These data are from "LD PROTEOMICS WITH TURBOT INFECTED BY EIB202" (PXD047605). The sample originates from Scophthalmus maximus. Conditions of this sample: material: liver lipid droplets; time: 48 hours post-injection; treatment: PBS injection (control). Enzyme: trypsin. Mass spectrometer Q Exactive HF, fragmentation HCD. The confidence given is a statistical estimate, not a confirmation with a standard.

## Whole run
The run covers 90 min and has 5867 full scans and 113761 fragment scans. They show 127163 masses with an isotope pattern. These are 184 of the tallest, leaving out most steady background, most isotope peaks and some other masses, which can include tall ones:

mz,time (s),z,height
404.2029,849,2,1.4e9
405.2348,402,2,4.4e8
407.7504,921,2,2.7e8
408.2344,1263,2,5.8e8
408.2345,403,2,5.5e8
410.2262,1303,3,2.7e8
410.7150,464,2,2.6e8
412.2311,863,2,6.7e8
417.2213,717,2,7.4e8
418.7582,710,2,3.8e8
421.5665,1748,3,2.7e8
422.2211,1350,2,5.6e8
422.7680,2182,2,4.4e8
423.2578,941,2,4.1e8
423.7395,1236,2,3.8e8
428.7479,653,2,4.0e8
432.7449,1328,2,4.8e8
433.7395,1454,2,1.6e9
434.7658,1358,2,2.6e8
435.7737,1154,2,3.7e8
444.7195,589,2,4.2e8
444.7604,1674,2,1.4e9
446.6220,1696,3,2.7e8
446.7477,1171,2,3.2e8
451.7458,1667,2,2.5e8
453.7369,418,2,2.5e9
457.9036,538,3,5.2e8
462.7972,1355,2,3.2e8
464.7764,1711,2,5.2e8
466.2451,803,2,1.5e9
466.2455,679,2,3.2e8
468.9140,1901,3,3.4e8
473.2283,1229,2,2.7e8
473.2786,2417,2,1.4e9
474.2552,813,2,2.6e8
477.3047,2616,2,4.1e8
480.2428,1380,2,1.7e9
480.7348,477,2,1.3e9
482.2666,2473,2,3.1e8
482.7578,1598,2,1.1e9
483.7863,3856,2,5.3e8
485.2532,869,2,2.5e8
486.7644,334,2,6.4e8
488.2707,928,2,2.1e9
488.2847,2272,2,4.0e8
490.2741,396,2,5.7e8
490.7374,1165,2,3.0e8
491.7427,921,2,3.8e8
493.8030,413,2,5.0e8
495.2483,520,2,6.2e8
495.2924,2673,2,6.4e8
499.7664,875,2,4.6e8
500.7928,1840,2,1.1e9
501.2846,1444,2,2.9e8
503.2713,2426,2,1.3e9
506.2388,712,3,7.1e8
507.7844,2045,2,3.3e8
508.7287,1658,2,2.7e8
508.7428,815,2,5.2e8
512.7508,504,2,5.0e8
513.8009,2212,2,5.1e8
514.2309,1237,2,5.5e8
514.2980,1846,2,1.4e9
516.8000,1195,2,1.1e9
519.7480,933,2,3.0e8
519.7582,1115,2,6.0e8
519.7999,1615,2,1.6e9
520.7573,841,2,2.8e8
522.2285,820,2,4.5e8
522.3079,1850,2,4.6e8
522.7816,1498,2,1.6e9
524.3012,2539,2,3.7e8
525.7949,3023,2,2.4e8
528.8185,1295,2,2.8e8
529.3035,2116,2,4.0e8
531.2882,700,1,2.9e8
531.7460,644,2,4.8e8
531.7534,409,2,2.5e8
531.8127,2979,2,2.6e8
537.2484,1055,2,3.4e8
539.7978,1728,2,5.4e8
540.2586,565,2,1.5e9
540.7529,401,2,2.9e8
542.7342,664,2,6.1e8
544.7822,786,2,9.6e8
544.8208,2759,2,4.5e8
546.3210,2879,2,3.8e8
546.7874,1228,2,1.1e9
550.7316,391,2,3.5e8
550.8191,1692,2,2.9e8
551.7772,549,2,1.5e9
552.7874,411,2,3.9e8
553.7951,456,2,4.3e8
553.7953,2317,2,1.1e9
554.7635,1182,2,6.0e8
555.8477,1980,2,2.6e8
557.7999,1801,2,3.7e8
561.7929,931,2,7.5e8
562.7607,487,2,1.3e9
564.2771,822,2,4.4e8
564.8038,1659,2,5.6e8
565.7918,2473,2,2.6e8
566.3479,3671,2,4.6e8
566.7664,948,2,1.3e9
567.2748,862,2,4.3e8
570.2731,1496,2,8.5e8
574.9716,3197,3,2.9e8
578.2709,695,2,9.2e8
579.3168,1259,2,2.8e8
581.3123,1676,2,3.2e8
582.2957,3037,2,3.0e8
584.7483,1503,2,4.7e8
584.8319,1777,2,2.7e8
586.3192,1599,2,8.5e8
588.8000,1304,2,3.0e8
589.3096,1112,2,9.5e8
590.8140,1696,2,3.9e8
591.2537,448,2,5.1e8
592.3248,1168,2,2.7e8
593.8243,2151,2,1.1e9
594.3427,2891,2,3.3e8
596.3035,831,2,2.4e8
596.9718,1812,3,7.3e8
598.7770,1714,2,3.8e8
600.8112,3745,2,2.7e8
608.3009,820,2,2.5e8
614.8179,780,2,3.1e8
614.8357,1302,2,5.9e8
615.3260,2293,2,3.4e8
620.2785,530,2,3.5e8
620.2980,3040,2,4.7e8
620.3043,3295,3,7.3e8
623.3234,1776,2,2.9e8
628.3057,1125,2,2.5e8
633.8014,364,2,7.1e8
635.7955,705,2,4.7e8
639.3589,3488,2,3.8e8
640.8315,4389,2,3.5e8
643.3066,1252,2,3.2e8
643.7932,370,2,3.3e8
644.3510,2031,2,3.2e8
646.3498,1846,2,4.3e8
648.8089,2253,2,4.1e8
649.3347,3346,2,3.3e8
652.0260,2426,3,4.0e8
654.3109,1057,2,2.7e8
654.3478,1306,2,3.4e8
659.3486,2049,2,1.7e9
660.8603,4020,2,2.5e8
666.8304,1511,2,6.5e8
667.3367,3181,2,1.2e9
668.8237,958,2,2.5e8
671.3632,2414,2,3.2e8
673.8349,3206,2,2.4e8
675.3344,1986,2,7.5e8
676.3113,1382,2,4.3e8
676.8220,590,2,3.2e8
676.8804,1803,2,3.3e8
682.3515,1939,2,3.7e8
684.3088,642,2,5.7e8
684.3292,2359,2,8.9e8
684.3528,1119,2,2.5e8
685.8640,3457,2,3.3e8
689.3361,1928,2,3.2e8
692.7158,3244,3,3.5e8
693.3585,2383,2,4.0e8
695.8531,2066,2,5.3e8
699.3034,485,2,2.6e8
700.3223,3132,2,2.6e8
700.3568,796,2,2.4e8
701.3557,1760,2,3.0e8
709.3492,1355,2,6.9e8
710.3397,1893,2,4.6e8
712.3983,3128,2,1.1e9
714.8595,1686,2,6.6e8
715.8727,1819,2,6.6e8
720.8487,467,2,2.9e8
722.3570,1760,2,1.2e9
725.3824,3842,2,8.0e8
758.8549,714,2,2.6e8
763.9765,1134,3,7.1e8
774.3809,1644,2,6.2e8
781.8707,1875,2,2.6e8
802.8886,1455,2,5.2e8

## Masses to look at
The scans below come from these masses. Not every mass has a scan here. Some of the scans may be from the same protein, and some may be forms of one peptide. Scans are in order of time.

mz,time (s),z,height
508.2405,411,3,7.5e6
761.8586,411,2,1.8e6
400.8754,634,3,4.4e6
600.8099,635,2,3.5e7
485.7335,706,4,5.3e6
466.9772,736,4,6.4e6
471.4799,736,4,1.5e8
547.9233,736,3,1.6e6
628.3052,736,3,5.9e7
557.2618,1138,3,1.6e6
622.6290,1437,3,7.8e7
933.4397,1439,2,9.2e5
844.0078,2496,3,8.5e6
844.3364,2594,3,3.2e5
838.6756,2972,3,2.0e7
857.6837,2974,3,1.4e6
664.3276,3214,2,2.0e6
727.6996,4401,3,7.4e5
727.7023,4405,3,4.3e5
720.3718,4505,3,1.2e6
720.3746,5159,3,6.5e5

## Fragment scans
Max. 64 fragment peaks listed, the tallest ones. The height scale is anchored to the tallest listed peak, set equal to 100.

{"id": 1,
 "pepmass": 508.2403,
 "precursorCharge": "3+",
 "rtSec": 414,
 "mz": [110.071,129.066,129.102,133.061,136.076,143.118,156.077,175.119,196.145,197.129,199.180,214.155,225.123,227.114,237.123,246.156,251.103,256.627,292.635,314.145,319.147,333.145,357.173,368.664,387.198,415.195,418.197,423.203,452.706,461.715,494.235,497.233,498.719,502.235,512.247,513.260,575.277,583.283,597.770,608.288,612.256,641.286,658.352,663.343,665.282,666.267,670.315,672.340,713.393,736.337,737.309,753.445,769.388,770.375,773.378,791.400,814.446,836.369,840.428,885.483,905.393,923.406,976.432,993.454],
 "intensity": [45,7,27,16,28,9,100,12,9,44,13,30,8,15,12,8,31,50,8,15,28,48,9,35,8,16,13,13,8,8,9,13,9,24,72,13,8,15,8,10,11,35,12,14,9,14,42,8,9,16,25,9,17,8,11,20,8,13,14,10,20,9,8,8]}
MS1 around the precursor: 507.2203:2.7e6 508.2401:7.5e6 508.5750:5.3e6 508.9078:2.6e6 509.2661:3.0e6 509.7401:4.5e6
First choice: QLSC[+57.0215]GHAVSAPTSAH
Match confidence: 0.99
Matched peaks:
- 156.077: y1
- 227.114: y2
- 314.145: y3
- 415.195: y4
- 512.247: y5
- 256.627: y5++
- 583.283: y6
- 670.315: y7
- 769.388: y8
- 840.428: y9
- 597.770: y12++
- 641.286: y13++
- 494.235: y5-H2O
- 225.123: b2-NH3
- 665.282: b6-H2O
- 666.267: b6-NH3
- 333.145: b6-H2O++
- 737.309: b7-NH3
- 368.664: b7-H2O++
- 836.369: b8-NH3
- 418.197: b8-H2O++
- 923.406: b9-NH3
- 461.715: b9-H2O++
- 993.454: b10-H2O
- 497.233: b10-H2O++
- 214.155: a2
- 502.235: precursor-H2O+++
- 110.071: imm H

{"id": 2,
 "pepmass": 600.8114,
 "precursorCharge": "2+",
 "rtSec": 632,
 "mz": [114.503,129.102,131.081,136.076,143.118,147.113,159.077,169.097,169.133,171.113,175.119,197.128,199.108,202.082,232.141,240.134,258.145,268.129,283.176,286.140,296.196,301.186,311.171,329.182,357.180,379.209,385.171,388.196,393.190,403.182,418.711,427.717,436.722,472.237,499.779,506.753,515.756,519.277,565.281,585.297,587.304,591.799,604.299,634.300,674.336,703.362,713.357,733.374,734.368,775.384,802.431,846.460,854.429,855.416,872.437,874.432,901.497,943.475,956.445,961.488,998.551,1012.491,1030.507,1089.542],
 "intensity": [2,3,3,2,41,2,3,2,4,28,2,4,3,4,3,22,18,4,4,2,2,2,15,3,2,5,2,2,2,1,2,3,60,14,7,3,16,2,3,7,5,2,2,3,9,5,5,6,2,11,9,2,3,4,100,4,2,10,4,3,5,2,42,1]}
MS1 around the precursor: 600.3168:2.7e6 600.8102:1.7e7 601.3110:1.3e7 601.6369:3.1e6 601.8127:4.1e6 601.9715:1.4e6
First choice: AVSAPTSAHFGR
Match confidence: 0.99
Matched peaks:
- 175.119: y1
- 232.141: y2
- 379.209: y3
- 587.304: y5
- 674.336: y6
- 775.384: y7
- 388.196: y7++
- 872.437: y8
- 436.722: y8++
- 943.475: y9
- 472.237: y9++
- 1030.507: y10
- 515.756: y10++
- 171.113: b2
- 258.145: b3
- 329.182: b4
- 854.429: y8-H2O
- 855.416: y8-NH3
- 427.717: y8-H2O++
- 1012.491: y10-H2O
- 506.753: y10-H2O++
- 240.134: b3-H2O
- 311.171: b4-H2O
- 143.118: a2
- 301.186: a4
- 591.799: precursor-H2O++
- 131.081: internal SA-CO
- 159.077: internal SA
- 169.097: internal AP
- 199.108: internal PT
- 268.129: internal PTS-H2O
- 286.140: internal PTS
- 357.180: internal SAPT

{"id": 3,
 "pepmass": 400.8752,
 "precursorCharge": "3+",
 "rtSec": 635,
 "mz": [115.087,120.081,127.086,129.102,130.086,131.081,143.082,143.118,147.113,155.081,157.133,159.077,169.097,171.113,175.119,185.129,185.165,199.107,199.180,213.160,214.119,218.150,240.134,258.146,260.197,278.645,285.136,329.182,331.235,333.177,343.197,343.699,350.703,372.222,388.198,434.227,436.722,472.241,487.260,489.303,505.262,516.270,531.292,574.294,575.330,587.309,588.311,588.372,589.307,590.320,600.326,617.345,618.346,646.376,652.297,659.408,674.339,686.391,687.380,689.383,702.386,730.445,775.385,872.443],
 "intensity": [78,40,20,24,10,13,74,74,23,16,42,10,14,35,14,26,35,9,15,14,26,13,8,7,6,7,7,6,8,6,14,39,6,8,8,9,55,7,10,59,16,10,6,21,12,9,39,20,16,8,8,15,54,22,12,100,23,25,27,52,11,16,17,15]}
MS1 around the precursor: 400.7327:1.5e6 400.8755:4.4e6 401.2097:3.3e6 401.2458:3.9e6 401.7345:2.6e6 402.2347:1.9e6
The same neutral mass as scan 2, at another charge and at about the same time. Shared peaks include that scan's y1, y5, y6, y7, y7++, y8, y8++ and y9++.
First choice: AVSAPTSAHFGR
Match confidence: 0.99
Matched peaks:
- 175.119: y1
- 516.270: y4
- 587.309: y5
- 674.339: y6
- 775.385: y7
- 388.198: y7++
- 872.443: y8
- 436.722: y8++
- 472.241: y9++
- 171.113: b2
- 258.146: b3
- 329.182: b4
- 240.134: b3-H2O
- 143.118: a2
- 120.081: imm F

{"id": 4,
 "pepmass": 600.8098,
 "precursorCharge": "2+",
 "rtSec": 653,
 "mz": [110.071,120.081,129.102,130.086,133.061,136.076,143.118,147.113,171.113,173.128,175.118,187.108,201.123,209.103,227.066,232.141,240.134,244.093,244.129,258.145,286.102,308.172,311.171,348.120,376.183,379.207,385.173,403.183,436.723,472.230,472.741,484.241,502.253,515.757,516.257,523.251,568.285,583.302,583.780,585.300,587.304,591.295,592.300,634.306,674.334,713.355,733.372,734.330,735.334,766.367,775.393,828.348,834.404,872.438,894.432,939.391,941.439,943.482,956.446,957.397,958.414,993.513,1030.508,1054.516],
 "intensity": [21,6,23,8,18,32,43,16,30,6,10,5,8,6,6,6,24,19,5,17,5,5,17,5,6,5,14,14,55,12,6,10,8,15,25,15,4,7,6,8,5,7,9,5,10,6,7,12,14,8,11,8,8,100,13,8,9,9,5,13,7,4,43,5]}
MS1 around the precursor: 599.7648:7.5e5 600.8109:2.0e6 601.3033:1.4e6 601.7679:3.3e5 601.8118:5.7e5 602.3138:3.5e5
The same neutral mass as scan 3, at another charge and at about the same time. Shared peaks include scan 3's b2, b3, y1, y5, y6, y7, y8 and y8++.
First choice: AVSAPTSAHFGR
Match confidence: 0.99
Matched peaks:
- 175.118: y1
- 232.141: y2
- 379.207: y3
- 587.304: y5
- 674.334: y6
- 775.393: y7
- 872.438: y8
- 436.723: y8++
- 943.482: y9
- 1030.508: y10
- 515.757: y10++
- 171.113: b2
- 258.145: b3
- 240.134: b3-H2O
- 311.171: b4-H2O
- 143.118: a2
- 592.300: precursor-NH3++
- 187.108: internal VS
- 209.103: internal AH
- 110.071: imm H
- 120.081: imm F

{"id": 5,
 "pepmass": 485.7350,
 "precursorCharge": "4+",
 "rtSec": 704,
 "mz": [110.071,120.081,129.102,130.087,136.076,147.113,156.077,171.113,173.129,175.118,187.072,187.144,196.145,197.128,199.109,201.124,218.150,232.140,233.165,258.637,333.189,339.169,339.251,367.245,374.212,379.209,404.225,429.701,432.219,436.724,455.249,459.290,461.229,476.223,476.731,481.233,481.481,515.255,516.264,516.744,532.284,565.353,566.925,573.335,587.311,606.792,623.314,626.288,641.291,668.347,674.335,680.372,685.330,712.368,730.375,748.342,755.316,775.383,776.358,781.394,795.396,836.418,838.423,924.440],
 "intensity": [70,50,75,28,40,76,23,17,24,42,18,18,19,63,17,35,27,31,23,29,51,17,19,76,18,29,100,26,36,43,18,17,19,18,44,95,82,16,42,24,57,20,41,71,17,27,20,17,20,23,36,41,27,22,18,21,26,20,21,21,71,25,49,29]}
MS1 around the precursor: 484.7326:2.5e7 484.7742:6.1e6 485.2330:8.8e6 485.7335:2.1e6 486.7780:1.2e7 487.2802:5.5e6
Against scan 2, the neutral mass is about 739.30 Da heavier. The peaks in common include scan 2's y1, y2, y3, y5, y6, y7 and y8++.
First choice: [+57.0215]-QLSC[+57.0215]GHAVSAPTSAHFGR
Match confidence: 0.60
Other candidates: QLSC[+57.0215]GH[+57.0215]AVSAPTSAHFGR, 0.15
The fragments leave the site open.
Matched peaks (first sequence):
- 175.118: y1
- 232.140: y2
- 379.209: y3
- 516.264: y4
- 258.637: y4++
- 587.311: y5
- 674.335: y6
- 775.383: y7
- 436.724: y8++
- 481.233: precursor-H2O++++
- 481.481: precursor-NH3++++
- 110.071: imm H
- 120.081: imm F

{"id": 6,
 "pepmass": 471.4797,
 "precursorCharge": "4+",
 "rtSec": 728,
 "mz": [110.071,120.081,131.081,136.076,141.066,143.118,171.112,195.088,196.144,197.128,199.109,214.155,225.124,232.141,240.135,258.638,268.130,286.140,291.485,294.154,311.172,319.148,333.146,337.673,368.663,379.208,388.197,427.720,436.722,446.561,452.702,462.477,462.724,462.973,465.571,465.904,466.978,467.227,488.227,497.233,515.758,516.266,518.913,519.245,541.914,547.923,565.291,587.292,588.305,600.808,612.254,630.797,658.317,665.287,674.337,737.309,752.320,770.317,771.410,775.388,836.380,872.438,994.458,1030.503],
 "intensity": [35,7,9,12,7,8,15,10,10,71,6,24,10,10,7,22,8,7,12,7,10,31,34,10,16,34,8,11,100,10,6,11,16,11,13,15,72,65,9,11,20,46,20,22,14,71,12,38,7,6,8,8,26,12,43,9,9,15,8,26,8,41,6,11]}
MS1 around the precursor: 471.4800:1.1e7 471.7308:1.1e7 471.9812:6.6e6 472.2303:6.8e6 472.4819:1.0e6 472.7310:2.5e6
Compared with scan 1, this peptide measures about 360.19 Da heavier. Shifted by that mass, divided by the ion's charge: that scan's y1 to 516.266 (y4 here), y3 to 674.337 (y6 here), y4 to 775.388 (y7 here), y5 to 872.438 (y8 here), y5++ to 436.722 (y8++ here).
First choice: QLSC[+57.0215]GHAVSAPTSAHFGR
Match confidence: 0.99
Matched peaks:
- 232.141: y2
- 379.208: y3
- 516.266: y4
- 258.638: y4++
- 294.154: y5++
- 674.337: y6
- 337.673: y6++
- 775.388: y7
- 388.197: y7++
- 872.438: y8
- 436.722: y8++
- 291.485: y8+++
- 1030.503: y10
- 515.758: y10++
- 565.291: y11++
- 600.808: y12++
- 446.561: y13+++
- 465.571: y14+++
- 518.913: y15+++
- 547.923: y16+++
- 427.720: y8-H2O++
- 225.124: b2-NH3
- 311.172: b3-H2O
- 665.287: b6-H2O
- 333.146: b6-H2O++
- 737.309: b7-NH3
- 368.663: b7-H2O++
- 836.380: b8-NH3
- 497.233: b10-H2O++
- 214.155: a2
- 466.978: precursor-H2O++++
- 467.227: precursor-NH3++++
- 143.118: internal AV-CO
- 171.112: internal AV
- 195.088: internal GH
- 199.109: internal PT
- 268.130: internal PTS-H2O
- 286.140: internal PTS
- 110.071: imm H
- 120.081: imm F
- 465.904: y14+++ 13C
- 519.245: y15+++ 13C

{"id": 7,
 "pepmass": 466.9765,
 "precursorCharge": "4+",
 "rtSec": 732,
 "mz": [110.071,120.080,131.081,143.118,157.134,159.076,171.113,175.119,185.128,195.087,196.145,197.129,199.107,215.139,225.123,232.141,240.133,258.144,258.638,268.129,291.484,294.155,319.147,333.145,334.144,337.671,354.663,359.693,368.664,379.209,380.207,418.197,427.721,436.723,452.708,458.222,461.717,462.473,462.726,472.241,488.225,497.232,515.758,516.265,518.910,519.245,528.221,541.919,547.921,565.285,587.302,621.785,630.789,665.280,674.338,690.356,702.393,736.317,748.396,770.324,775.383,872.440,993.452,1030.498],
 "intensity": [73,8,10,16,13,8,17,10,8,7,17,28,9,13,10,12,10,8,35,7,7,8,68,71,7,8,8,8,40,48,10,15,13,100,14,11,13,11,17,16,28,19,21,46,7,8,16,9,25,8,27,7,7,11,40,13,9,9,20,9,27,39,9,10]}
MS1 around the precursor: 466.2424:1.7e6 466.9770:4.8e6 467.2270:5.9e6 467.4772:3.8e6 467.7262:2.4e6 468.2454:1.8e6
Against scan 6, this peptide measures about 18.01 Da lighter. Recurring here: that scan's y7, y8, y8++, y8+++, y10, y10++, y11++ and y15+++. Shifted by that mass, divided by the ion's charge: that scan's y16+++ to 541.919.
First choice: QLS[-18.0106]C[+57.0215]GHAVSAPTSAHFGR
Match confidence: 0.85
Matched peaks:
- 175.119: y1
- 232.141: y2
- 379.209: y3
- 516.265: y4
- 258.638: y4++
- 587.302: y5
- 294.155: y5++
- 674.338: y6
- 337.671: y6++
- 775.383: y7
- 872.440: y8
- 436.723: y8++
- 291.484: y8+++
- 472.241: y9++
- 1030.498: y10
- 515.758: y10++
- 565.285: y11++
- 518.910: y15+++
- 541.919: y16+++
- 528.221: b5
- 665.280: b6
- 333.145: b6++
- 736.317: b7
- 368.664: b7++
- 418.197: b8++
- 461.717: b9++
- 993.452: b10
- 497.232: b10++
- 427.721: y8-H2O++
- 225.123: b2-NH3
- 452.708: b9-H2O++
- 488.225: b10-H2O++
- 630.789: b13-H2O++
- 462.473: precursor-H2O++++
- 462.726: precursor-NH3++++
- 131.081: internal SA-CO
- 143.118: internal AV-CO
- 159.076: internal SA
- 171.113: internal AV
- 195.087: internal GH
- 199.107: internal PT
- 240.133: internal AVS-H2O
- 258.144: internal AVS
- 110.071: imm H
- 120.080: imm F
- 519.245: y15+++ 13C

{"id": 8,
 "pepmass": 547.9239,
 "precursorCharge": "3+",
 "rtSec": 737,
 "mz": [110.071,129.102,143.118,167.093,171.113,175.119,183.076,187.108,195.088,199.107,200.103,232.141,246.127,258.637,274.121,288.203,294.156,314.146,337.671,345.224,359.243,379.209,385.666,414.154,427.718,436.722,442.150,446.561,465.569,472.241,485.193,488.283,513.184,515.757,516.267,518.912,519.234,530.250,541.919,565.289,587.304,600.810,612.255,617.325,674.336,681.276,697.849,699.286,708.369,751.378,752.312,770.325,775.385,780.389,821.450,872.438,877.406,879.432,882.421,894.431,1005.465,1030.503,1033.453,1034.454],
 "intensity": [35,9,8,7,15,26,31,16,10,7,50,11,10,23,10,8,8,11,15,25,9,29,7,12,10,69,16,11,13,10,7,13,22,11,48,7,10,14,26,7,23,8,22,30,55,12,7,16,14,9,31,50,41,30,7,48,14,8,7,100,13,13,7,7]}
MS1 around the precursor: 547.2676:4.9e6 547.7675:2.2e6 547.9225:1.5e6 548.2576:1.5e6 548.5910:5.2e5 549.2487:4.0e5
Relative to scan 6, the neutral mass is about 241.14 Da lighter. The two peak together, so the shorter may have broken off the longer in the ion source. The peaks in common include that scan's y8++, y10, y10++, y11++, y12++, y13+++, y14+++ and y15+++.
First choice: SC[+57.0215]GHAVSAPTSAHFGR
Match confidence: 0.99
Matched peaks:
- 175.119: y1
- 232.141: y2
- 379.209: y3
- 516.267: y4
- 258.637: y4++
- 587.304: y5
- 294.156: y5++
- 674.336: y6
- 337.671: y6++
- 775.385: y7
- 872.438: y8
- 436.722: y8++
- 472.241: y9++
- 1030.503: y10
- 515.757: y10++
- 565.289: y11++
- 600.810: y12++
- 446.561: y13+++
- 697.849: y14++
- 465.569: y14+++
- 518.912: y15+++
- 442.150: b4
- 513.184: b5
- 612.255: b6
- 699.286: b7
- 770.325: b8
- 385.666: b8++
- 427.718: y8-H2O++
- 681.276: b7-H2O
- 752.312: b8-H2O
- 414.154: a4
- 485.193: a5
- 541.919: precursor-H2O+++
- 143.118: internal AV-CO
- 167.093: internal GH-CO
- 171.113: internal AV
- 187.108: internal VS
- 195.088: internal GH
- 199.107: internal PT
- 110.071: imm H

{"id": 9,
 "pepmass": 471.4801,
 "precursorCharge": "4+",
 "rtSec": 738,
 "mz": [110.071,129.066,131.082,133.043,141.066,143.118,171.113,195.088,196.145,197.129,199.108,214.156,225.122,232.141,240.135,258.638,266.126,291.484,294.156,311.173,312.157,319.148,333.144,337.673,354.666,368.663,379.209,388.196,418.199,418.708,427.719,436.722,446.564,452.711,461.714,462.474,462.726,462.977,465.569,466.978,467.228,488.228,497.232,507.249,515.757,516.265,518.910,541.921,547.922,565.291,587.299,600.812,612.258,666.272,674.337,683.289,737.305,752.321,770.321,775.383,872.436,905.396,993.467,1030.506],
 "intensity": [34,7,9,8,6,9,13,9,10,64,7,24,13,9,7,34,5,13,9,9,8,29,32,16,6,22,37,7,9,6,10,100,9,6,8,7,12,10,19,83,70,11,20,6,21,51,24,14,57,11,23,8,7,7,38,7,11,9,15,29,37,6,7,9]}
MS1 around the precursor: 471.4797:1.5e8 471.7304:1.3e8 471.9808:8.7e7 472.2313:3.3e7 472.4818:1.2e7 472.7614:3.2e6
The same precursor as scan 6 and at about the same time. Recurring here: that scan's y10, y10++, y11++, y12++, y13+++, y14+++, y15+++ and y16+++.
First choice: QLSC[+57.0215]GHAVSAPTSAHFGR
Match confidence: 0.99
Matched peaks:
- 232.141: y2
- 379.209: y3
- 516.265: y4
- 258.638: y4++
- 587.299: y5
- 294.156: y5++
- 674.337: y6
- 337.673: y6++
- 775.383: y7
- 388.196: y7++
- 872.436: y8
- 436.722: y8++
- 291.484: y8+++
- 1030.506: y10
- 515.757: y10++
- 565.291: y11++
- 600.812: y12++
- 446.564: y13+++
- 465.569: y14+++
- 518.910: y15+++
- 547.922: y16+++
- 683.289: b6
- 427.719: y8-H2O++
- 225.122: b2-NH3
- 311.173: b3-H2O
- 312.157: b3-NH3
- 666.272: b6-NH3
- 333.144: b6-H2O++
- 737.305: b7-NH3
- 368.663: b7-H2O++
- 418.199: b8-H2O++
- 461.714: b9-H2O++
- 497.232: b10-H2O++
- 214.156: a2
- 466.978: precursor-H2O++++
- 467.228: precursor-NH3++++
- 143.118: internal AV-CO
- 171.113: internal AV
- 195.088: internal GH
- 199.108: internal PT
- 266.126: internal GHA
- 110.071: imm H
- 133.043: imm C(cam)

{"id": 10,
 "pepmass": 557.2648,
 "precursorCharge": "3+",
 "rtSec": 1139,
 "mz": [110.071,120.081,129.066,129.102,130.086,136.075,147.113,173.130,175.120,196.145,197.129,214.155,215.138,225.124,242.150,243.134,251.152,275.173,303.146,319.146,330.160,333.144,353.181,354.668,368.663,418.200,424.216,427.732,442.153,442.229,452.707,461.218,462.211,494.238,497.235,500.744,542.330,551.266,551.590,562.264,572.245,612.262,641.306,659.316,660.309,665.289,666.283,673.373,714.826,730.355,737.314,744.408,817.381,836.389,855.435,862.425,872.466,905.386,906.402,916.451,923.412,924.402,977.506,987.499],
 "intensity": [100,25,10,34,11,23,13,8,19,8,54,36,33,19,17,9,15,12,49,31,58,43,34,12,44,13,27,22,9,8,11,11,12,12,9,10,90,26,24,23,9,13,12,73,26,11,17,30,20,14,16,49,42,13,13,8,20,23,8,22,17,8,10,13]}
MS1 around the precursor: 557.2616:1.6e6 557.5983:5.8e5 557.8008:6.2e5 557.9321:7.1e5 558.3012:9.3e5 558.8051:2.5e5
Relative to scan 1, this peptide measures about 147.07 Da heavier. Moved by the same mass, divided by the ion's charge: scan 1's y1 to 303.146 (y2 here), y3 to 461.218 (y4 here), y4 to 562.264 (y5 here), y5 to 659.316 (y6 here), y5++ to 330.160 (y6++ here).
First choice: QLSC[+57.0215]GHAVSAPTSAHF
Match confidence: 0.99
Matched peaks:
- 303.146: y2
- 461.218: y4
- 562.264: y5
- 659.316: y6
- 330.160: y6++
- 730.355: y7
- 817.381: y8
- 916.451: y9
- 987.499: y10
- 714.826: y14++
- 242.150: b2
- 641.306: y6-H2O
- 225.124: b2-NH3
- 665.289: b6-H2O
- 333.144: b6-H2O++
- 737.314: b7-NH3
- 368.663: b7-H2O++
- 418.200: b8-H2O++
- 923.412: b9-NH3
- 462.211: b9-NH3++
- 497.235: b10-H2O++
- 214.155: a2
- 551.266: precursor-H2O+++
- 551.590: precursor-NH3+++
- 442.153: internal SC[+57.0215]GH
- 494.238: internal PTSAH
- 110.071: imm H
- 120.081: imm F

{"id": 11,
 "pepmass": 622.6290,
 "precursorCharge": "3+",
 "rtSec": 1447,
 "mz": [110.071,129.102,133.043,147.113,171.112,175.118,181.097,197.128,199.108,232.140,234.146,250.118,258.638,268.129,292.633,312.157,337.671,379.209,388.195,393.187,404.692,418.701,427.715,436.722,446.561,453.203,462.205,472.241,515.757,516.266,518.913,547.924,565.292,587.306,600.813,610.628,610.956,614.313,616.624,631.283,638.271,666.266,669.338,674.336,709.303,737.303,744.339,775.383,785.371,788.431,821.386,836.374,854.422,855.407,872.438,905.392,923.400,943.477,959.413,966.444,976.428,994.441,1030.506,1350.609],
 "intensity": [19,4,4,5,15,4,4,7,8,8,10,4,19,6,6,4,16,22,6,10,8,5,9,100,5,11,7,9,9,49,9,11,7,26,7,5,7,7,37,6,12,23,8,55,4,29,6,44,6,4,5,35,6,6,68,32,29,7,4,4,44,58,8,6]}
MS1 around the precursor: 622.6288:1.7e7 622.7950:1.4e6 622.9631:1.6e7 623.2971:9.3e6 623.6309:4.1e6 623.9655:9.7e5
Compared with scan 6, this peptide measures about 17.02 Da lighter. Recurring here: scan 6's y8, y8++, y10, y10++, y11++, y12++, y15+++ and y16+++.
First choice: [-17.0265]-QLSC[+57.0215]GHAVSAPTSAHFGR
Match confidence: 0.99
Matched peaks:
- 175.118: y1
- 232.140: y2
- 379.209: y3
- 516.266: y4
- 258.638: y4++
- 587.306: y5
- 674.336: y6
- 337.671: y6++
- 775.383: y7
- 388.195: y7++
- 872.438: y8
- 436.722: y8++
- 943.477: y9
- 472.241: y9++
- 1030.506: y10
- 515.757: y10++
- 565.292: y11++
- 600.813: y12++
- 669.338: y13++
- 518.913: y15+++
- 821.386: y16++
- 547.924: y16+++
- 312.157: b3
- 666.266: b6
- 737.303: b7
- 836.374: b8
- 923.400: b9
- 462.205: b9++
- 994.441: b10
- 1350.609: b14
- 744.339: b15++
- 854.422: y8-H2O
- 855.407: y8-NH3
- 427.715: y8-H2O++
- 905.392: b9-H2O
- 453.203: b9-H2O++
- 976.428: b10-H2O
- 631.283: b13-H2O++
- 197.128: a2
- 638.271: a6
- 709.303: a7
- 966.444: a10
- 616.624: precursor-H2O+++
- 171.112: internal AV
- 181.097: internal PT-H2O
- 199.108: internal PT
- 110.071: imm H
- 133.043: imm C(cam)

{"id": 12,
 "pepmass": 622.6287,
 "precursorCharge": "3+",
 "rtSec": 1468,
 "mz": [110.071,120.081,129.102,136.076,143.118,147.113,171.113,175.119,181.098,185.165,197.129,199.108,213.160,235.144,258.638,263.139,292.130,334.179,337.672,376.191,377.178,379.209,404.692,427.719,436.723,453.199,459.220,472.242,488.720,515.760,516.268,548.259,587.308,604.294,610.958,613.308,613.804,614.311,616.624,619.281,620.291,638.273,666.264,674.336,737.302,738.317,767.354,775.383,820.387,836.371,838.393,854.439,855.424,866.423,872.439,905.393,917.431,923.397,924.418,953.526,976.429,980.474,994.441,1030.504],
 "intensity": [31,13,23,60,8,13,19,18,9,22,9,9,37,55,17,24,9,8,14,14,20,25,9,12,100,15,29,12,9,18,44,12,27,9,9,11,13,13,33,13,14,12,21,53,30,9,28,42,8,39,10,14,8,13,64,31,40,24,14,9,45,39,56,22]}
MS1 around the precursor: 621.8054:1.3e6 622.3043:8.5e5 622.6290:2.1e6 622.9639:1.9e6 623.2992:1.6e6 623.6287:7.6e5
Same precursor as scan 11 and at about the same time. Shared peaks include that scan's y6, y6++, y7, y8, y8++, y9++, y10 and y10++.
First choice: [-17.0265]-QLSC[+57.0215]GHAVSAPTSAHFGR
Match confidence: 0.99
Matched peaks:
- 175.119: y1
- 379.209: y3
- 516.268: y4
- 258.638: y4++
- 587.308: y5
- 674.336: y6
- 337.672: y6++
- 775.383: y7
- 872.439: y8
- 436.723: y8++
- 472.242: y9++
- 1030.504: y10
- 515.760: y10++
- 666.264: b6
- 737.302: b7
- 836.371: b8
- 923.397: b9
- 994.441: b10
- 427.719: y8-H2O++
- 905.393: b9-H2O
- 453.199: b9-H2O++
- 976.429: b10-H2O
- 488.720: b10-H2O++
- 197.129: a2
- 638.273: a6
- 616.624: precursor-H2O+++
- 143.118: internal AV-CO
- 171.113: internal AV
- 181.098: internal PT-H2O
- 199.108: internal PT
- 110.071: imm H
- 120.081: imm F
Probable co-eluting peptide: VYNVYDIDNK/2 at m/z 621.80, with y1 147.113, b2 263.139, y5 604.294, y6 767.354, y7 866.423, y8 980.474

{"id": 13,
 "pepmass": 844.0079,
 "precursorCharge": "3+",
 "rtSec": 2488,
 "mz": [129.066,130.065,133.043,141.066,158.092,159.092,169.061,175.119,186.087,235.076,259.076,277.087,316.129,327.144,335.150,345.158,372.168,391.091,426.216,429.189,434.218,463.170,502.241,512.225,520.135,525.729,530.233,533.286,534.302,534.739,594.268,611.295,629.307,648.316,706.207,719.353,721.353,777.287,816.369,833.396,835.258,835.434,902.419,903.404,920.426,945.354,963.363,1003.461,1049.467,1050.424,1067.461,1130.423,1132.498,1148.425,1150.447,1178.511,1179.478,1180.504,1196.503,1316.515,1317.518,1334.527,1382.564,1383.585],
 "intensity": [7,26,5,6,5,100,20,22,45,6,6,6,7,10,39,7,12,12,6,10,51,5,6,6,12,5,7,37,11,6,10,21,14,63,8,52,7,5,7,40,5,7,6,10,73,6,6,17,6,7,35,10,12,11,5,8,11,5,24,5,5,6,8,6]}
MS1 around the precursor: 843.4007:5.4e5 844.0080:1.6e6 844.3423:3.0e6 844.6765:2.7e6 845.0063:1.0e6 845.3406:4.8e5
First choice: GQWGTVC[+57.0215]DDEWEM[+15.9949]SNADVVC[+57.0215]R
Match confidence: 0.99
Matched peaks:
- 175.119: y1
- 335.150: y2
- 434.218: y3
- 533.286: y4
- 648.316: y5
- 719.353: y6
- 833.396: y7
- 920.426: y8
- 1067.461: y9
- 1196.503: y10
- 186.087: b2
- 372.168: b3
- 429.189: b4
- 530.233: b5
- 629.307: b6
- 1148.425: b10
- 816.369: y7-NH3
- 902.419: y8-H2O
- 903.404: y8-NH3
- 1003.461: y9-CH4SO
- 1050.424: y9-NH3
- 1132.498: y10-CH4SO
- 1179.478: y10-NH3
- 169.061: b2-NH3
- 512.225: b5-H2O
- 611.295: b6-H2O
- 1130.423: b10-H2O
- 1316.515: b11-H2O
- 158.092: a2
- 502.241: a5
- 235.076: internal M[+15.9949]S
- 259.076: internal EM[+15.9949]-H2O
- 277.087: internal EM[+15.9949]
- 316.129: internal EW
- 327.144: internal WGT-H2O
- 345.158: internal WGT
- 391.091: internal C[+57.0215]DD
- 520.135: internal C[+57.0215]DDE
- 133.043: imm C(cam)
- 159.092: imm W
- 1317.518: b11-H2O 13C

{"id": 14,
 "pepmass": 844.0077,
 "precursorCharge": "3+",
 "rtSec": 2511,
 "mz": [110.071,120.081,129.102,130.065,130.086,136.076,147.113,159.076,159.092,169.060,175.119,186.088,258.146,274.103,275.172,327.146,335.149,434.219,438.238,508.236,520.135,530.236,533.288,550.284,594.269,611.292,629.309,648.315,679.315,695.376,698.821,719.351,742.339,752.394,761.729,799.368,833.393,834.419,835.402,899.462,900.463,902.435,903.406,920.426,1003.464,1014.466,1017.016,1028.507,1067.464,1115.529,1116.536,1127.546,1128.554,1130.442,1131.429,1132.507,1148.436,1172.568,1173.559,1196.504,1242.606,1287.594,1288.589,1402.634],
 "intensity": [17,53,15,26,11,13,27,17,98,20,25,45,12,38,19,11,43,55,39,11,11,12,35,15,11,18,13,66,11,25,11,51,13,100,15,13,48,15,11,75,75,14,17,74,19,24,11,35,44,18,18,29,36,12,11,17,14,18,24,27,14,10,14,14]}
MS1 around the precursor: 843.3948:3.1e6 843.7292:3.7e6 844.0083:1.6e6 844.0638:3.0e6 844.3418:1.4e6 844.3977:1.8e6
Same precursor as scan 13 and at about the same time. Shared peaks include scan 13's y3, y4, y5, y6, y7, y8, y9 and y10.
First choice: GQWGTVC[+57.0215]DDEWEM[+15.9949]SNADVVC[+57.0215]R
Match confidence: 0.99
Matched peaks:
- 175.119: y1
- 335.149: y2
- 434.219: y3
- 533.288: y4
- 648.315: y5
- 719.351: y6
- 833.393: y7
- 920.426: y8
- 1067.464: y9
- 1196.504: y10
- 186.088: b2
- 530.236: b5
- 629.309: b6
- 1148.436: b10
- 903.406: y8-NH3
- 1003.464: y9-CH4SO
- 1132.507: y10-CH4SO
- 169.060: b2-NH3
- 611.292: b6-H2O
- 159.076: internal GT
- 258.146: internal GTV
- 520.135: internal C[+57.0215]DDE
- 159.092: imm W

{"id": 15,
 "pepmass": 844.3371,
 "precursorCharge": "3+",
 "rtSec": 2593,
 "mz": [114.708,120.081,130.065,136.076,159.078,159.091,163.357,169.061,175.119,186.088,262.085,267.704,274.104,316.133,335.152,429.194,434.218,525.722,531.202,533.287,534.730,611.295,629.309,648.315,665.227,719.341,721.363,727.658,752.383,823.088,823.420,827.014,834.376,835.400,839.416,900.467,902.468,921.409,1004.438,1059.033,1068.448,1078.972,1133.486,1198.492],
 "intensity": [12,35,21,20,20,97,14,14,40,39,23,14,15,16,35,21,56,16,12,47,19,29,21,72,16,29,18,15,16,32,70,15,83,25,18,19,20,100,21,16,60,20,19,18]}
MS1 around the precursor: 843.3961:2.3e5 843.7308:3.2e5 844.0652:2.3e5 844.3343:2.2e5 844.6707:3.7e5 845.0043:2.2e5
Compared with scan 13, this peptide measures about 0.99 Da heavier. The peaks in common include that scan's b4, b6, y1, y2, y3, y4, y5 and y6. Moved by the same mass: scan 13's y7 to 834.376, y8 to 921.409, y9 to 1068.448.
First choice: GQWGTVC[+57.0215]DDEWEM[+15.9949]SN[+0.9840]ADVVC[+57.0215]R
Match confidence: 0.98
Matched peaks:
- 175.119: y1
- 335.152: y2
- 434.218: y3
- 533.287: y4
- 648.315: y5
- 719.341: y6
- 834.376: y7
- 921.409: y8
- 1068.448: y9
- 534.730: y9++
- 186.088: b2
- 429.194: b4
- 629.309: b6
- 525.722: y9-H2O++
- 1133.486: y10-CH4SO
- 169.061: b2-NH3
- 611.295: b6-H2O
- 159.078: internal GT
- 274.104: internal SN[+0.9840]A
- 159.091: imm W

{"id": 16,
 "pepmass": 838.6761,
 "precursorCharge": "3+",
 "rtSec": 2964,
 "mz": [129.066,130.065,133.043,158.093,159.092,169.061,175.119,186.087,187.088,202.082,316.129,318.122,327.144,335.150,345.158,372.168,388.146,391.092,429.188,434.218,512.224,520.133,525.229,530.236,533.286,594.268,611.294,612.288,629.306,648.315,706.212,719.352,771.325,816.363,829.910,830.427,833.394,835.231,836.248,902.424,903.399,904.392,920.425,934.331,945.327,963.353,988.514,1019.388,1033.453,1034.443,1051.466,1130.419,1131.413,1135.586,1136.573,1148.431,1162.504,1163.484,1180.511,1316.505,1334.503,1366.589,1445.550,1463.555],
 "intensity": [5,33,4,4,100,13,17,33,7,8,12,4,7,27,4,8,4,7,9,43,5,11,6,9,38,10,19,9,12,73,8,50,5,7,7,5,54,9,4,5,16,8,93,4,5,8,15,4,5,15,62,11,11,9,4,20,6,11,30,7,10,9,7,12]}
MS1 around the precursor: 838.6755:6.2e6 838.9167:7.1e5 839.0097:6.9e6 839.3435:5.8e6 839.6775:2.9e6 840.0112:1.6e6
Compared with scan 14, the neutral mass is about 15.99 Da lighter. The peaks in common include scan 14's y1, y2, y3, y4, y5, y6, y7 and y8. Shifted by that mass: scan 14's y9 to 1051.466, y10 to 1180.511.
First choice: GQWGTVC[+57.0215]DDEWEMSNADVVC[+57.0215]R
Match confidence: 0.99
Matched peaks:
- 175.119: y1
- 335.150: y2
- 434.218: y3
- 533.286: y4
- 648.315: y5
- 719.352: y6
- 833.394: y7
- 920.425: y8
- 1051.466: y9
- 1180.511: y10
- 1366.589: y11
- 186.087: b2
- 372.168: b3
- 429.188: b4
- 530.236: b5
- 629.306: b6
- 1019.388: b9
- 1148.431: b10
- 1334.503: b11
- 1463.555: b12
- 318.122: y2-NH3
- 816.363: y7-NH3
- 903.399: y8-NH3
- 1033.453: y9-H2O
- 1034.443: y9-NH3
- 1162.504: y10-H2O
- 1163.484: y10-NH3
- 169.061: b2-NH3
- 512.224: b5-H2O
- 611.294: b6-H2O
- 771.325: b7-H2O
- 1130.419: b10-H2O
- 1131.413: b10-NH3
- 1316.505: b11-H2O
- 1445.550: b12-H2O
- 158.093: a2
- 202.082: internal SN
- 316.129: internal EW
- 327.144: internal WGT-H2O
- 345.158: internal WGT
- 388.146: internal SNAD
- 391.092: internal C[+57.0215]DD
- 520.133: internal C[+57.0215]DDE
- 133.043: imm C(cam)
- 159.092: imm W

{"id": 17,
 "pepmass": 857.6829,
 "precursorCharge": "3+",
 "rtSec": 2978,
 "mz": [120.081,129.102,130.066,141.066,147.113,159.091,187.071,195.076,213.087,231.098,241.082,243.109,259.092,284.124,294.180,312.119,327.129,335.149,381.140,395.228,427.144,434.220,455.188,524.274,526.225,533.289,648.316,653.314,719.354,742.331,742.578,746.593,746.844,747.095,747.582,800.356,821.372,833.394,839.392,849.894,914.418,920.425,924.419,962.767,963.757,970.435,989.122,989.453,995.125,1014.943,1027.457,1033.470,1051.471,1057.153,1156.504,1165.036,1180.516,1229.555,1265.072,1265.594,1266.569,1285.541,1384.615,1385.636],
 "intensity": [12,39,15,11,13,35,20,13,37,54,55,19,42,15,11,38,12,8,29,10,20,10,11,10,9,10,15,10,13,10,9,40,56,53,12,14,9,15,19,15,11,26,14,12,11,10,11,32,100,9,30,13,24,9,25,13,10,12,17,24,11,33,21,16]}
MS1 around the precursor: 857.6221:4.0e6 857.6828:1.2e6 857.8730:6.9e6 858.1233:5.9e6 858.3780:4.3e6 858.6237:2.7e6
First choice: [+57.0215]-GQWGTVC[+57.0215]DDEWEMSNADVVC[+57.0215]R
Match confidence: 0.40
Matched peaks:
- 335.149: y2
- 434.220: y3
- 533.289: y4
- 648.316: y5
- 719.354: y6
- 833.394: y7
- 920.425: y8
- 1051.471: y9
- 1180.516: y10
- 243.109: b2
- 1033.470: y9-H2O
- 159.091: imm W

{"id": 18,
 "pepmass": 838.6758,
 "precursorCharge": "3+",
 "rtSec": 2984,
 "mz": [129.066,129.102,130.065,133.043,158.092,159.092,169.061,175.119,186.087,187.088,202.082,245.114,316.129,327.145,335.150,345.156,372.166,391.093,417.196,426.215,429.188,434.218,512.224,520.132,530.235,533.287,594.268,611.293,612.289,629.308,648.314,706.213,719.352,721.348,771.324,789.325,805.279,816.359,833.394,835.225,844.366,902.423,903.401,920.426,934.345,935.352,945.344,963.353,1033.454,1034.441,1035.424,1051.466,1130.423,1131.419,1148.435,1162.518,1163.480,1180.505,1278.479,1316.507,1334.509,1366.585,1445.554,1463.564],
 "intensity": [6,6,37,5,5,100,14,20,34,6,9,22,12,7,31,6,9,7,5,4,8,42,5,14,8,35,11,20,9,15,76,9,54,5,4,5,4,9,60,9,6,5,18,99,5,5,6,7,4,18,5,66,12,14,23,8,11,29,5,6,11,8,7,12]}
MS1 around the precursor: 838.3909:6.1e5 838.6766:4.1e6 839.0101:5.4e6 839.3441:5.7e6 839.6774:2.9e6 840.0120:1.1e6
The same precursor as scan 16 and at about the same time. The peaks in common include scan 16's y4, y5, y6, y7, y8, y9, y10 and y11.
First choice: GQWGTVC[+57.0215]DDEWEMSNADVVC[+57.0215]R
Match confidence: 0.99
Matched peaks:
- 175.119: y1
- 335.150: y2
- 434.218: y3
- 533.287: y4
- 648.314: y5
- 719.352: y6
- 833.394: y7
- 417.196: y7++
- 920.426: y8
- 1051.466: y9
- 1180.505: y10
- 1366.585: y11
- 186.087: b2
- 372.166: b3
- 429.188: b4
- 530.235: b5
- 629.308: b6
- 1148.435: b10
- 1334.509: b11
- 1463.564: b12
- 816.359: y7-NH3
- 902.423: y8-H2O
- 903.401: y8-NH3
- 1033.454: y9-H2O
- 1034.441: y9-NH3
- 1163.480: y10-NH3
- 169.061: b2-NH3
- 512.224: b5-H2O
- 611.293: b6-H2O
- 771.324: b7-H2O
- 1130.423: b10-H2O
- 1316.507: b11-H2O
- 1445.554: b12-H2O
- 158.092: a2
- 202.082: internal SN
- 316.129: internal EW
- 327.145: internal WGT-H2O
- 345.156: internal WGT
- 391.093: internal C[+57.0215]DD
- 520.132: internal C[+57.0215]DDE
- 133.043: imm C(cam)
- 159.092: imm W
- 1131.419: b10-H2O 13C

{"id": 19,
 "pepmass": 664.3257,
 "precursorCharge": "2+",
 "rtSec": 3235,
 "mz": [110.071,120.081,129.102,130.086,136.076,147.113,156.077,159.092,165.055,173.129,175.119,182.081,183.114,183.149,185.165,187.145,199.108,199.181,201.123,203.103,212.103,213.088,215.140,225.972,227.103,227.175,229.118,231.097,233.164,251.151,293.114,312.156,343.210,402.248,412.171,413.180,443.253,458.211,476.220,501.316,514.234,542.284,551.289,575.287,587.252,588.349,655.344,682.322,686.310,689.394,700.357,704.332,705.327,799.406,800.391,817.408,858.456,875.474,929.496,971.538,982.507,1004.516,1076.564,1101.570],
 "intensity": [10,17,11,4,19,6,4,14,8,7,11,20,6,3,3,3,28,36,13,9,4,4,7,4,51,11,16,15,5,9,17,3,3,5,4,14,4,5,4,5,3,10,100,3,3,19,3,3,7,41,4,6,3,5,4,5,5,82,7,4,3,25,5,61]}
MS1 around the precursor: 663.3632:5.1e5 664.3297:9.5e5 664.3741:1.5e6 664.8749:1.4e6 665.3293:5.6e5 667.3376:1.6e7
First choice: VEITC[+57.0215]TIVTEY
Match confidence: 0.90
Matched peaks:
- 182.081: y1
- 412.171: y3
- 229.118: b2
- 443.253: b4
- 704.332: b6
- 817.408: b7
- 293.114: y2-H2O
- 686.310: b6-H2O
- 799.406: b7-H2O
- 201.123: a2
- 136.076: imm Y

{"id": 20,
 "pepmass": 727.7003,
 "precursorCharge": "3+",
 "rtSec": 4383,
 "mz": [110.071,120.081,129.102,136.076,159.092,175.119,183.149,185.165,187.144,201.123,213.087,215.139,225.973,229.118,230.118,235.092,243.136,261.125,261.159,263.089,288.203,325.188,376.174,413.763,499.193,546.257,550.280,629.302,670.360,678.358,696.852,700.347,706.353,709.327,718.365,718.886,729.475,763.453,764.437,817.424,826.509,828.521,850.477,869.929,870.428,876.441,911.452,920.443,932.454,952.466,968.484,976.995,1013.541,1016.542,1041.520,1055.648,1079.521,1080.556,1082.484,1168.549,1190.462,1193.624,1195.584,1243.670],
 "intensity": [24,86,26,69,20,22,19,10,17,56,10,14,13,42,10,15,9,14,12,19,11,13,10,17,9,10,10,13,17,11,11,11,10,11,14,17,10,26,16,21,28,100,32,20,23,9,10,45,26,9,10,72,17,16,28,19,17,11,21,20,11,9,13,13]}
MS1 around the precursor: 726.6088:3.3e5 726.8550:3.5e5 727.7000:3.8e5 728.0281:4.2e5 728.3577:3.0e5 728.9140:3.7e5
First choice: VEITC[+57.0215]TIVTEYSGGTFLLR with a sodium ion in place of a proton (+21.982 Da) (unlocalised)
Match confidence: 0.90
Matched peaks:
- 175.119: y1
- 288.203: y2
- 763.453: y7
- 850.477: y8
- 1013.541: y9
- 869.929: y15++
- 920.443: y16++
- 976.995: y17++
- 1041.520: y18++
- 229.118: b2
- 817.424: b7
- 1168.549: b10
- 911.452: y16-H2O++
- 968.484: y17-NH3++
- 201.123: a2
- 187.144: internal IT-CO
- 215.139: internal IT
- 243.136: internal EI
- 261.159: internal FL
- 120.081: imm F
- 136.076: imm Y
- 870.428: y15++ 13C

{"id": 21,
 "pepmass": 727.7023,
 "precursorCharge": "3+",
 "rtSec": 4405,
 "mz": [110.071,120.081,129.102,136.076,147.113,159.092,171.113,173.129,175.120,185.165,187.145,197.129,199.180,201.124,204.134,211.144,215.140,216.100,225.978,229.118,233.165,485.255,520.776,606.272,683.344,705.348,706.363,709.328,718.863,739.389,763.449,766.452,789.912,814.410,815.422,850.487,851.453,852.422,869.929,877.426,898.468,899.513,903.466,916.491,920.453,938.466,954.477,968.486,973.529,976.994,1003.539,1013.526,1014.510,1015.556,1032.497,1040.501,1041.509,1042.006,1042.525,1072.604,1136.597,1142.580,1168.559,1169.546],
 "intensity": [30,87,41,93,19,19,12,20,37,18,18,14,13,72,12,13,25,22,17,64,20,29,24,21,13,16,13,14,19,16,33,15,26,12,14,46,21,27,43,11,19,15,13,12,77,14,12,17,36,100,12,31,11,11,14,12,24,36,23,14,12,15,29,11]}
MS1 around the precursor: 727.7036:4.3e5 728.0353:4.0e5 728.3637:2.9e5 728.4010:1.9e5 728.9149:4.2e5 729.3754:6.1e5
Same precursor as scan 20 and at about the same time. Shared peaks include that scan's b10, y1, y7, y8, y15++, y16++, y17++ and y18++.
First choice: VEITC[+57.0215]TIVTEYSGGTFLLR plus a sodium ion in place of a proton (+21.982 Da), site not determined
Match confidence: 0.90
Matched peaks:
- 175.120: y1
- 763.449: y7
- 850.487: y8
- 739.389: y13++
- 789.912: y14++
- 869.929: y15++
- 920.453: y16++
- 976.994: y17++
- 1041.509: y18++
- 229.118: b2
- 916.491: b8
- 1168.559: b10
- 968.486: y17-NH3++
- 898.468: b8-H2O
- 201.124: a2
- 187.145: internal IT-CO
- 197.129: internal IT-H2O
- 215.140: internal IT
- 216.100: internal GGT
- 120.081: imm F
- 136.076: imm Y
- 1042.006: y18++ 13C

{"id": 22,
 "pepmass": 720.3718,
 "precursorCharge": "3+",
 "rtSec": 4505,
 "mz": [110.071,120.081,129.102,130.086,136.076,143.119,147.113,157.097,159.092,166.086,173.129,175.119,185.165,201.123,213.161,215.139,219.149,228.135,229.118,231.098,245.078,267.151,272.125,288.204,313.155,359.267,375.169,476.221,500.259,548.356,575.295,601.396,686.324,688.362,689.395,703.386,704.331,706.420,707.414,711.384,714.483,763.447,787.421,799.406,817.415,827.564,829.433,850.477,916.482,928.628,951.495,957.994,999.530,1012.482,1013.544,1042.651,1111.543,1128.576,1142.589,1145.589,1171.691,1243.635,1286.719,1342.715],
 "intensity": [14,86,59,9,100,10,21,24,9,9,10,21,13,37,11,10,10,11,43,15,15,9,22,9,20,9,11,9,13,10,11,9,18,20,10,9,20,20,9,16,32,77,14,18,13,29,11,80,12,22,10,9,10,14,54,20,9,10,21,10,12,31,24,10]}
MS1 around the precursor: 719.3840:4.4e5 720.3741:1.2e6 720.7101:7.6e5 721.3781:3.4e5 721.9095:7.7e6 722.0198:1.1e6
Relative to scan 20, the neutral mass is about 21.99 Da lighter. Recurring here: scan 20's b2, b7, y1, y2, y7, y8 and y9.
First choice: VEITC[+57.0215]TIVTEYSGGTFLLR
Match confidence: 0.99
Matched peaks:
- 175.119: y1
- 288.204: y2
- 548.356: y4
- 706.420: y6
- 763.447: y7
- 850.477: y8
- 1013.544: y9
- 1142.589: y10
- 1243.635: y11
- 1342.715: y12
- 229.118: b2
- 704.331: b6
- 817.415: b7
- 916.482: b8
- 689.395: y6-NH3
- 686.324: b6-H2O
- 799.406: b7-H2O
- 999.530: b9-H2O
- 201.123: a2
- 185.165: internal IV-CO
- 213.161: internal IV
- 215.139: internal IT
- 231.098: internal TE
- 375.169: internal ITC[+57.0215]
- 476.221: internal ITC[+57.0215]T
- 120.081: imm F
- 136.076: imm Y

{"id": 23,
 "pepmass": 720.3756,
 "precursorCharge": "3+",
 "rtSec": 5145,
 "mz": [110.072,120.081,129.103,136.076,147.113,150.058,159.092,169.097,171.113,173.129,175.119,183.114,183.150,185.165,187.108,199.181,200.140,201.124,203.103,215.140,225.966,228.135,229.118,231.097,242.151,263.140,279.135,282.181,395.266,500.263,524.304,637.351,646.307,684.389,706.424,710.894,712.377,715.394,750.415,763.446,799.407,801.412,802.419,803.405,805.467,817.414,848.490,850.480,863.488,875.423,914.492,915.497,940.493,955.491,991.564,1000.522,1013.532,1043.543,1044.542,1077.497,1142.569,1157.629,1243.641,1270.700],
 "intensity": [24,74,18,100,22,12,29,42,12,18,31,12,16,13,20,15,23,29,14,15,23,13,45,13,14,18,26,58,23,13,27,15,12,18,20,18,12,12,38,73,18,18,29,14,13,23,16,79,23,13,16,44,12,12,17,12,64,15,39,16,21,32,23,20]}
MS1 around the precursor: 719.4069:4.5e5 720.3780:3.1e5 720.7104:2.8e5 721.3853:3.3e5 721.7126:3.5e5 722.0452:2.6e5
The same precursor as scan 22, but 11 min later. The peaks in common include that scan's b2, b7, y1, y6, y7, y8, y9 and y11.
First choice: VEITC[+57.0215]TIVTEYSGGTFLLR
Match confidence: 0.99
Matched peaks:
- 175.119: y1
- 706.424: y6
- 763.446: y7
- 850.480: y8
- 1013.532: y9
- 1243.641: y11
- 229.118: b2
- 817.414: b7
- 799.407: b7-H2O
- 201.124: a2
- 120.081: imm F
- 136.076: imm Y

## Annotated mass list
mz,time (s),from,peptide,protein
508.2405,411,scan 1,QLSC[+57.0215]GHAVSAPTSAH,Soluble scavenger receptor cysteine-rich domain-containing protein SSC5D (A0A2U9CTD0)
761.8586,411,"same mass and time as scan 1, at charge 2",QLSC[+57.0215]GHAVSAPTSAH,Soluble scavenger receptor cysteine-rich domain-containing protein SSC5D (A0A2U9CTD0)
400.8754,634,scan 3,AVSAPTSAHFGR,Soluble scavenger receptor cysteine-rich domain-containing protein SSC5D (A0A2U9CTD0)
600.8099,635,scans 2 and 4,AVSAPTSAHFGR,Soluble scavenger receptor cysteine-rich domain-containing protein SSC5D (A0A2U9CTD0)
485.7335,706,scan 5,[+57.0215]-QLSC[+57.0215]GHAVSAPTSAHFGR (uncertain),"Soluble scavenger receptor cysteine-rich domain-containing protein SSC5D (A0A2U9CTD0), if the peptide is right"
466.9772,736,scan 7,QLS[-18.0106]C[+57.0215]GHAVSAPTSAHFGR,Soluble scavenger receptor cysteine-rich domain-containing protein SSC5D (A0A2U9CTD0)
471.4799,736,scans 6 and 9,QLSC[+57.0215]GHAVSAPTSAHFGR,Soluble scavenger receptor cysteine-rich domain-containing protein SSC5D (A0A2U9CTD0)
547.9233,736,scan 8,SC[+57.0215]GHAVSAPTSAHFGR,Soluble scavenger receptor cysteine-rich domain-containing protein SSC5D (A0A2U9CTD0)
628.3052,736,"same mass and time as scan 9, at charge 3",QLSC[+57.0215]GHAVSAPTSAHFGR,Soluble scavenger receptor cysteine-rich domain-containing protein SSC5D (A0A2U9CTD0)
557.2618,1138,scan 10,QLSC[+57.0215]GHAVSAPTSAHF,Soluble scavenger receptor cysteine-rich domain-containing protein SSC5D (A0A2U9CTD0)
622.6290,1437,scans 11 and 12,[-17.0265]-QLSC[+57.0215]GHAVSAPTSAHFGR,Soluble scavenger receptor cysteine-rich domain-containing protein SSC5D (A0A2U9CTD0)
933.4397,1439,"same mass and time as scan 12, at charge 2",[-17.0265]-QLSC[+57.0215]GHAVSAPTSAHFGR,Soluble scavenger receptor cysteine-rich domain-containing protein SSC5D (A0A2U9CTD0)
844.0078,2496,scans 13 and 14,GQWGTVC[+57.0215]DDEWEM[+15.9949]SNADVVC[+57.0215]R,Soluble scavenger receptor cysteine-rich domain-containing protein SSC5D (A0A2U9CTD0)
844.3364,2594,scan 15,GQWGTVC[+57.0215]DDEWEM[+15.9949]SN[+0.9840]ADVVC[+57.0215]R,Soluble scavenger receptor cysteine-rich domain-containing protein SSC5D (A0A2U9CTD0)
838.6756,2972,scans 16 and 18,GQWGTVC[+57.0215]DDEWEMSNADVVC[+57.0215]R,Soluble scavenger receptor cysteine-rich domain-containing protein SSC5D (A0A2U9CTD0)
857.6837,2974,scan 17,[+57.0215]-GQWGTVC[+57.0215]DDEWEMSNADVVC[+57.0215]R (only a guess),"Soluble scavenger receptor cysteine-rich domain-containing protein SSC5D (A0A2U9CTD0), if the peptide is right"
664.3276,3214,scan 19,VEITC[+57.0215]TIVTEY,Soluble scavenger receptor cysteine-rich domain-containing protein SSC5D (A0A2U9CTD0)
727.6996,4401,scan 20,VEITC[+57.0215]TIVTEYSGGTFLLR with a sodium ion in place of a proton (+21.982 Da); the site is not settled,Soluble scavenger receptor cysteine-rich domain-containing protein SSC5D (A0A2U9CTD0)
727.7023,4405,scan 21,VEITC[+57.0215]TIVTEYSGGTFLLR with a sodium ion in place of a proton (+21.982 Da) (unlocalised),Soluble scavenger receptor cysteine-rich domain-containing protein SSC5D (A0A2U9CTD0)
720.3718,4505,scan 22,VEITC[+57.0215]TIVTEYSGGTFLLR,Soluble scavenger receptor cysteine-rich domain-containing protein SSC5D (A0A2U9CTD0)
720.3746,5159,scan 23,VEITC[+57.0215]TIVTEYSGGTFLLR,Soluble scavenger receptor cysteine-rich domain-containing protein SSC5D (A0A2U9CTD0)

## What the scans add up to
- Scans 1, 2, 3, 4, 6, 7, 8, 9, 10, 11, 12, 13, 14, 15, 16, 18, 19, 20, 21, 22 and 23: 8 peptides of Soluble scavenger receptor cysteine-rich domain-containing protein SSC5D (SMAX5B_008157, A0A2U9CTD0). These scans cover residues 1091-1129 and 1194-1212 of its 1497 residues. Scans 5 and 17 may belong here too.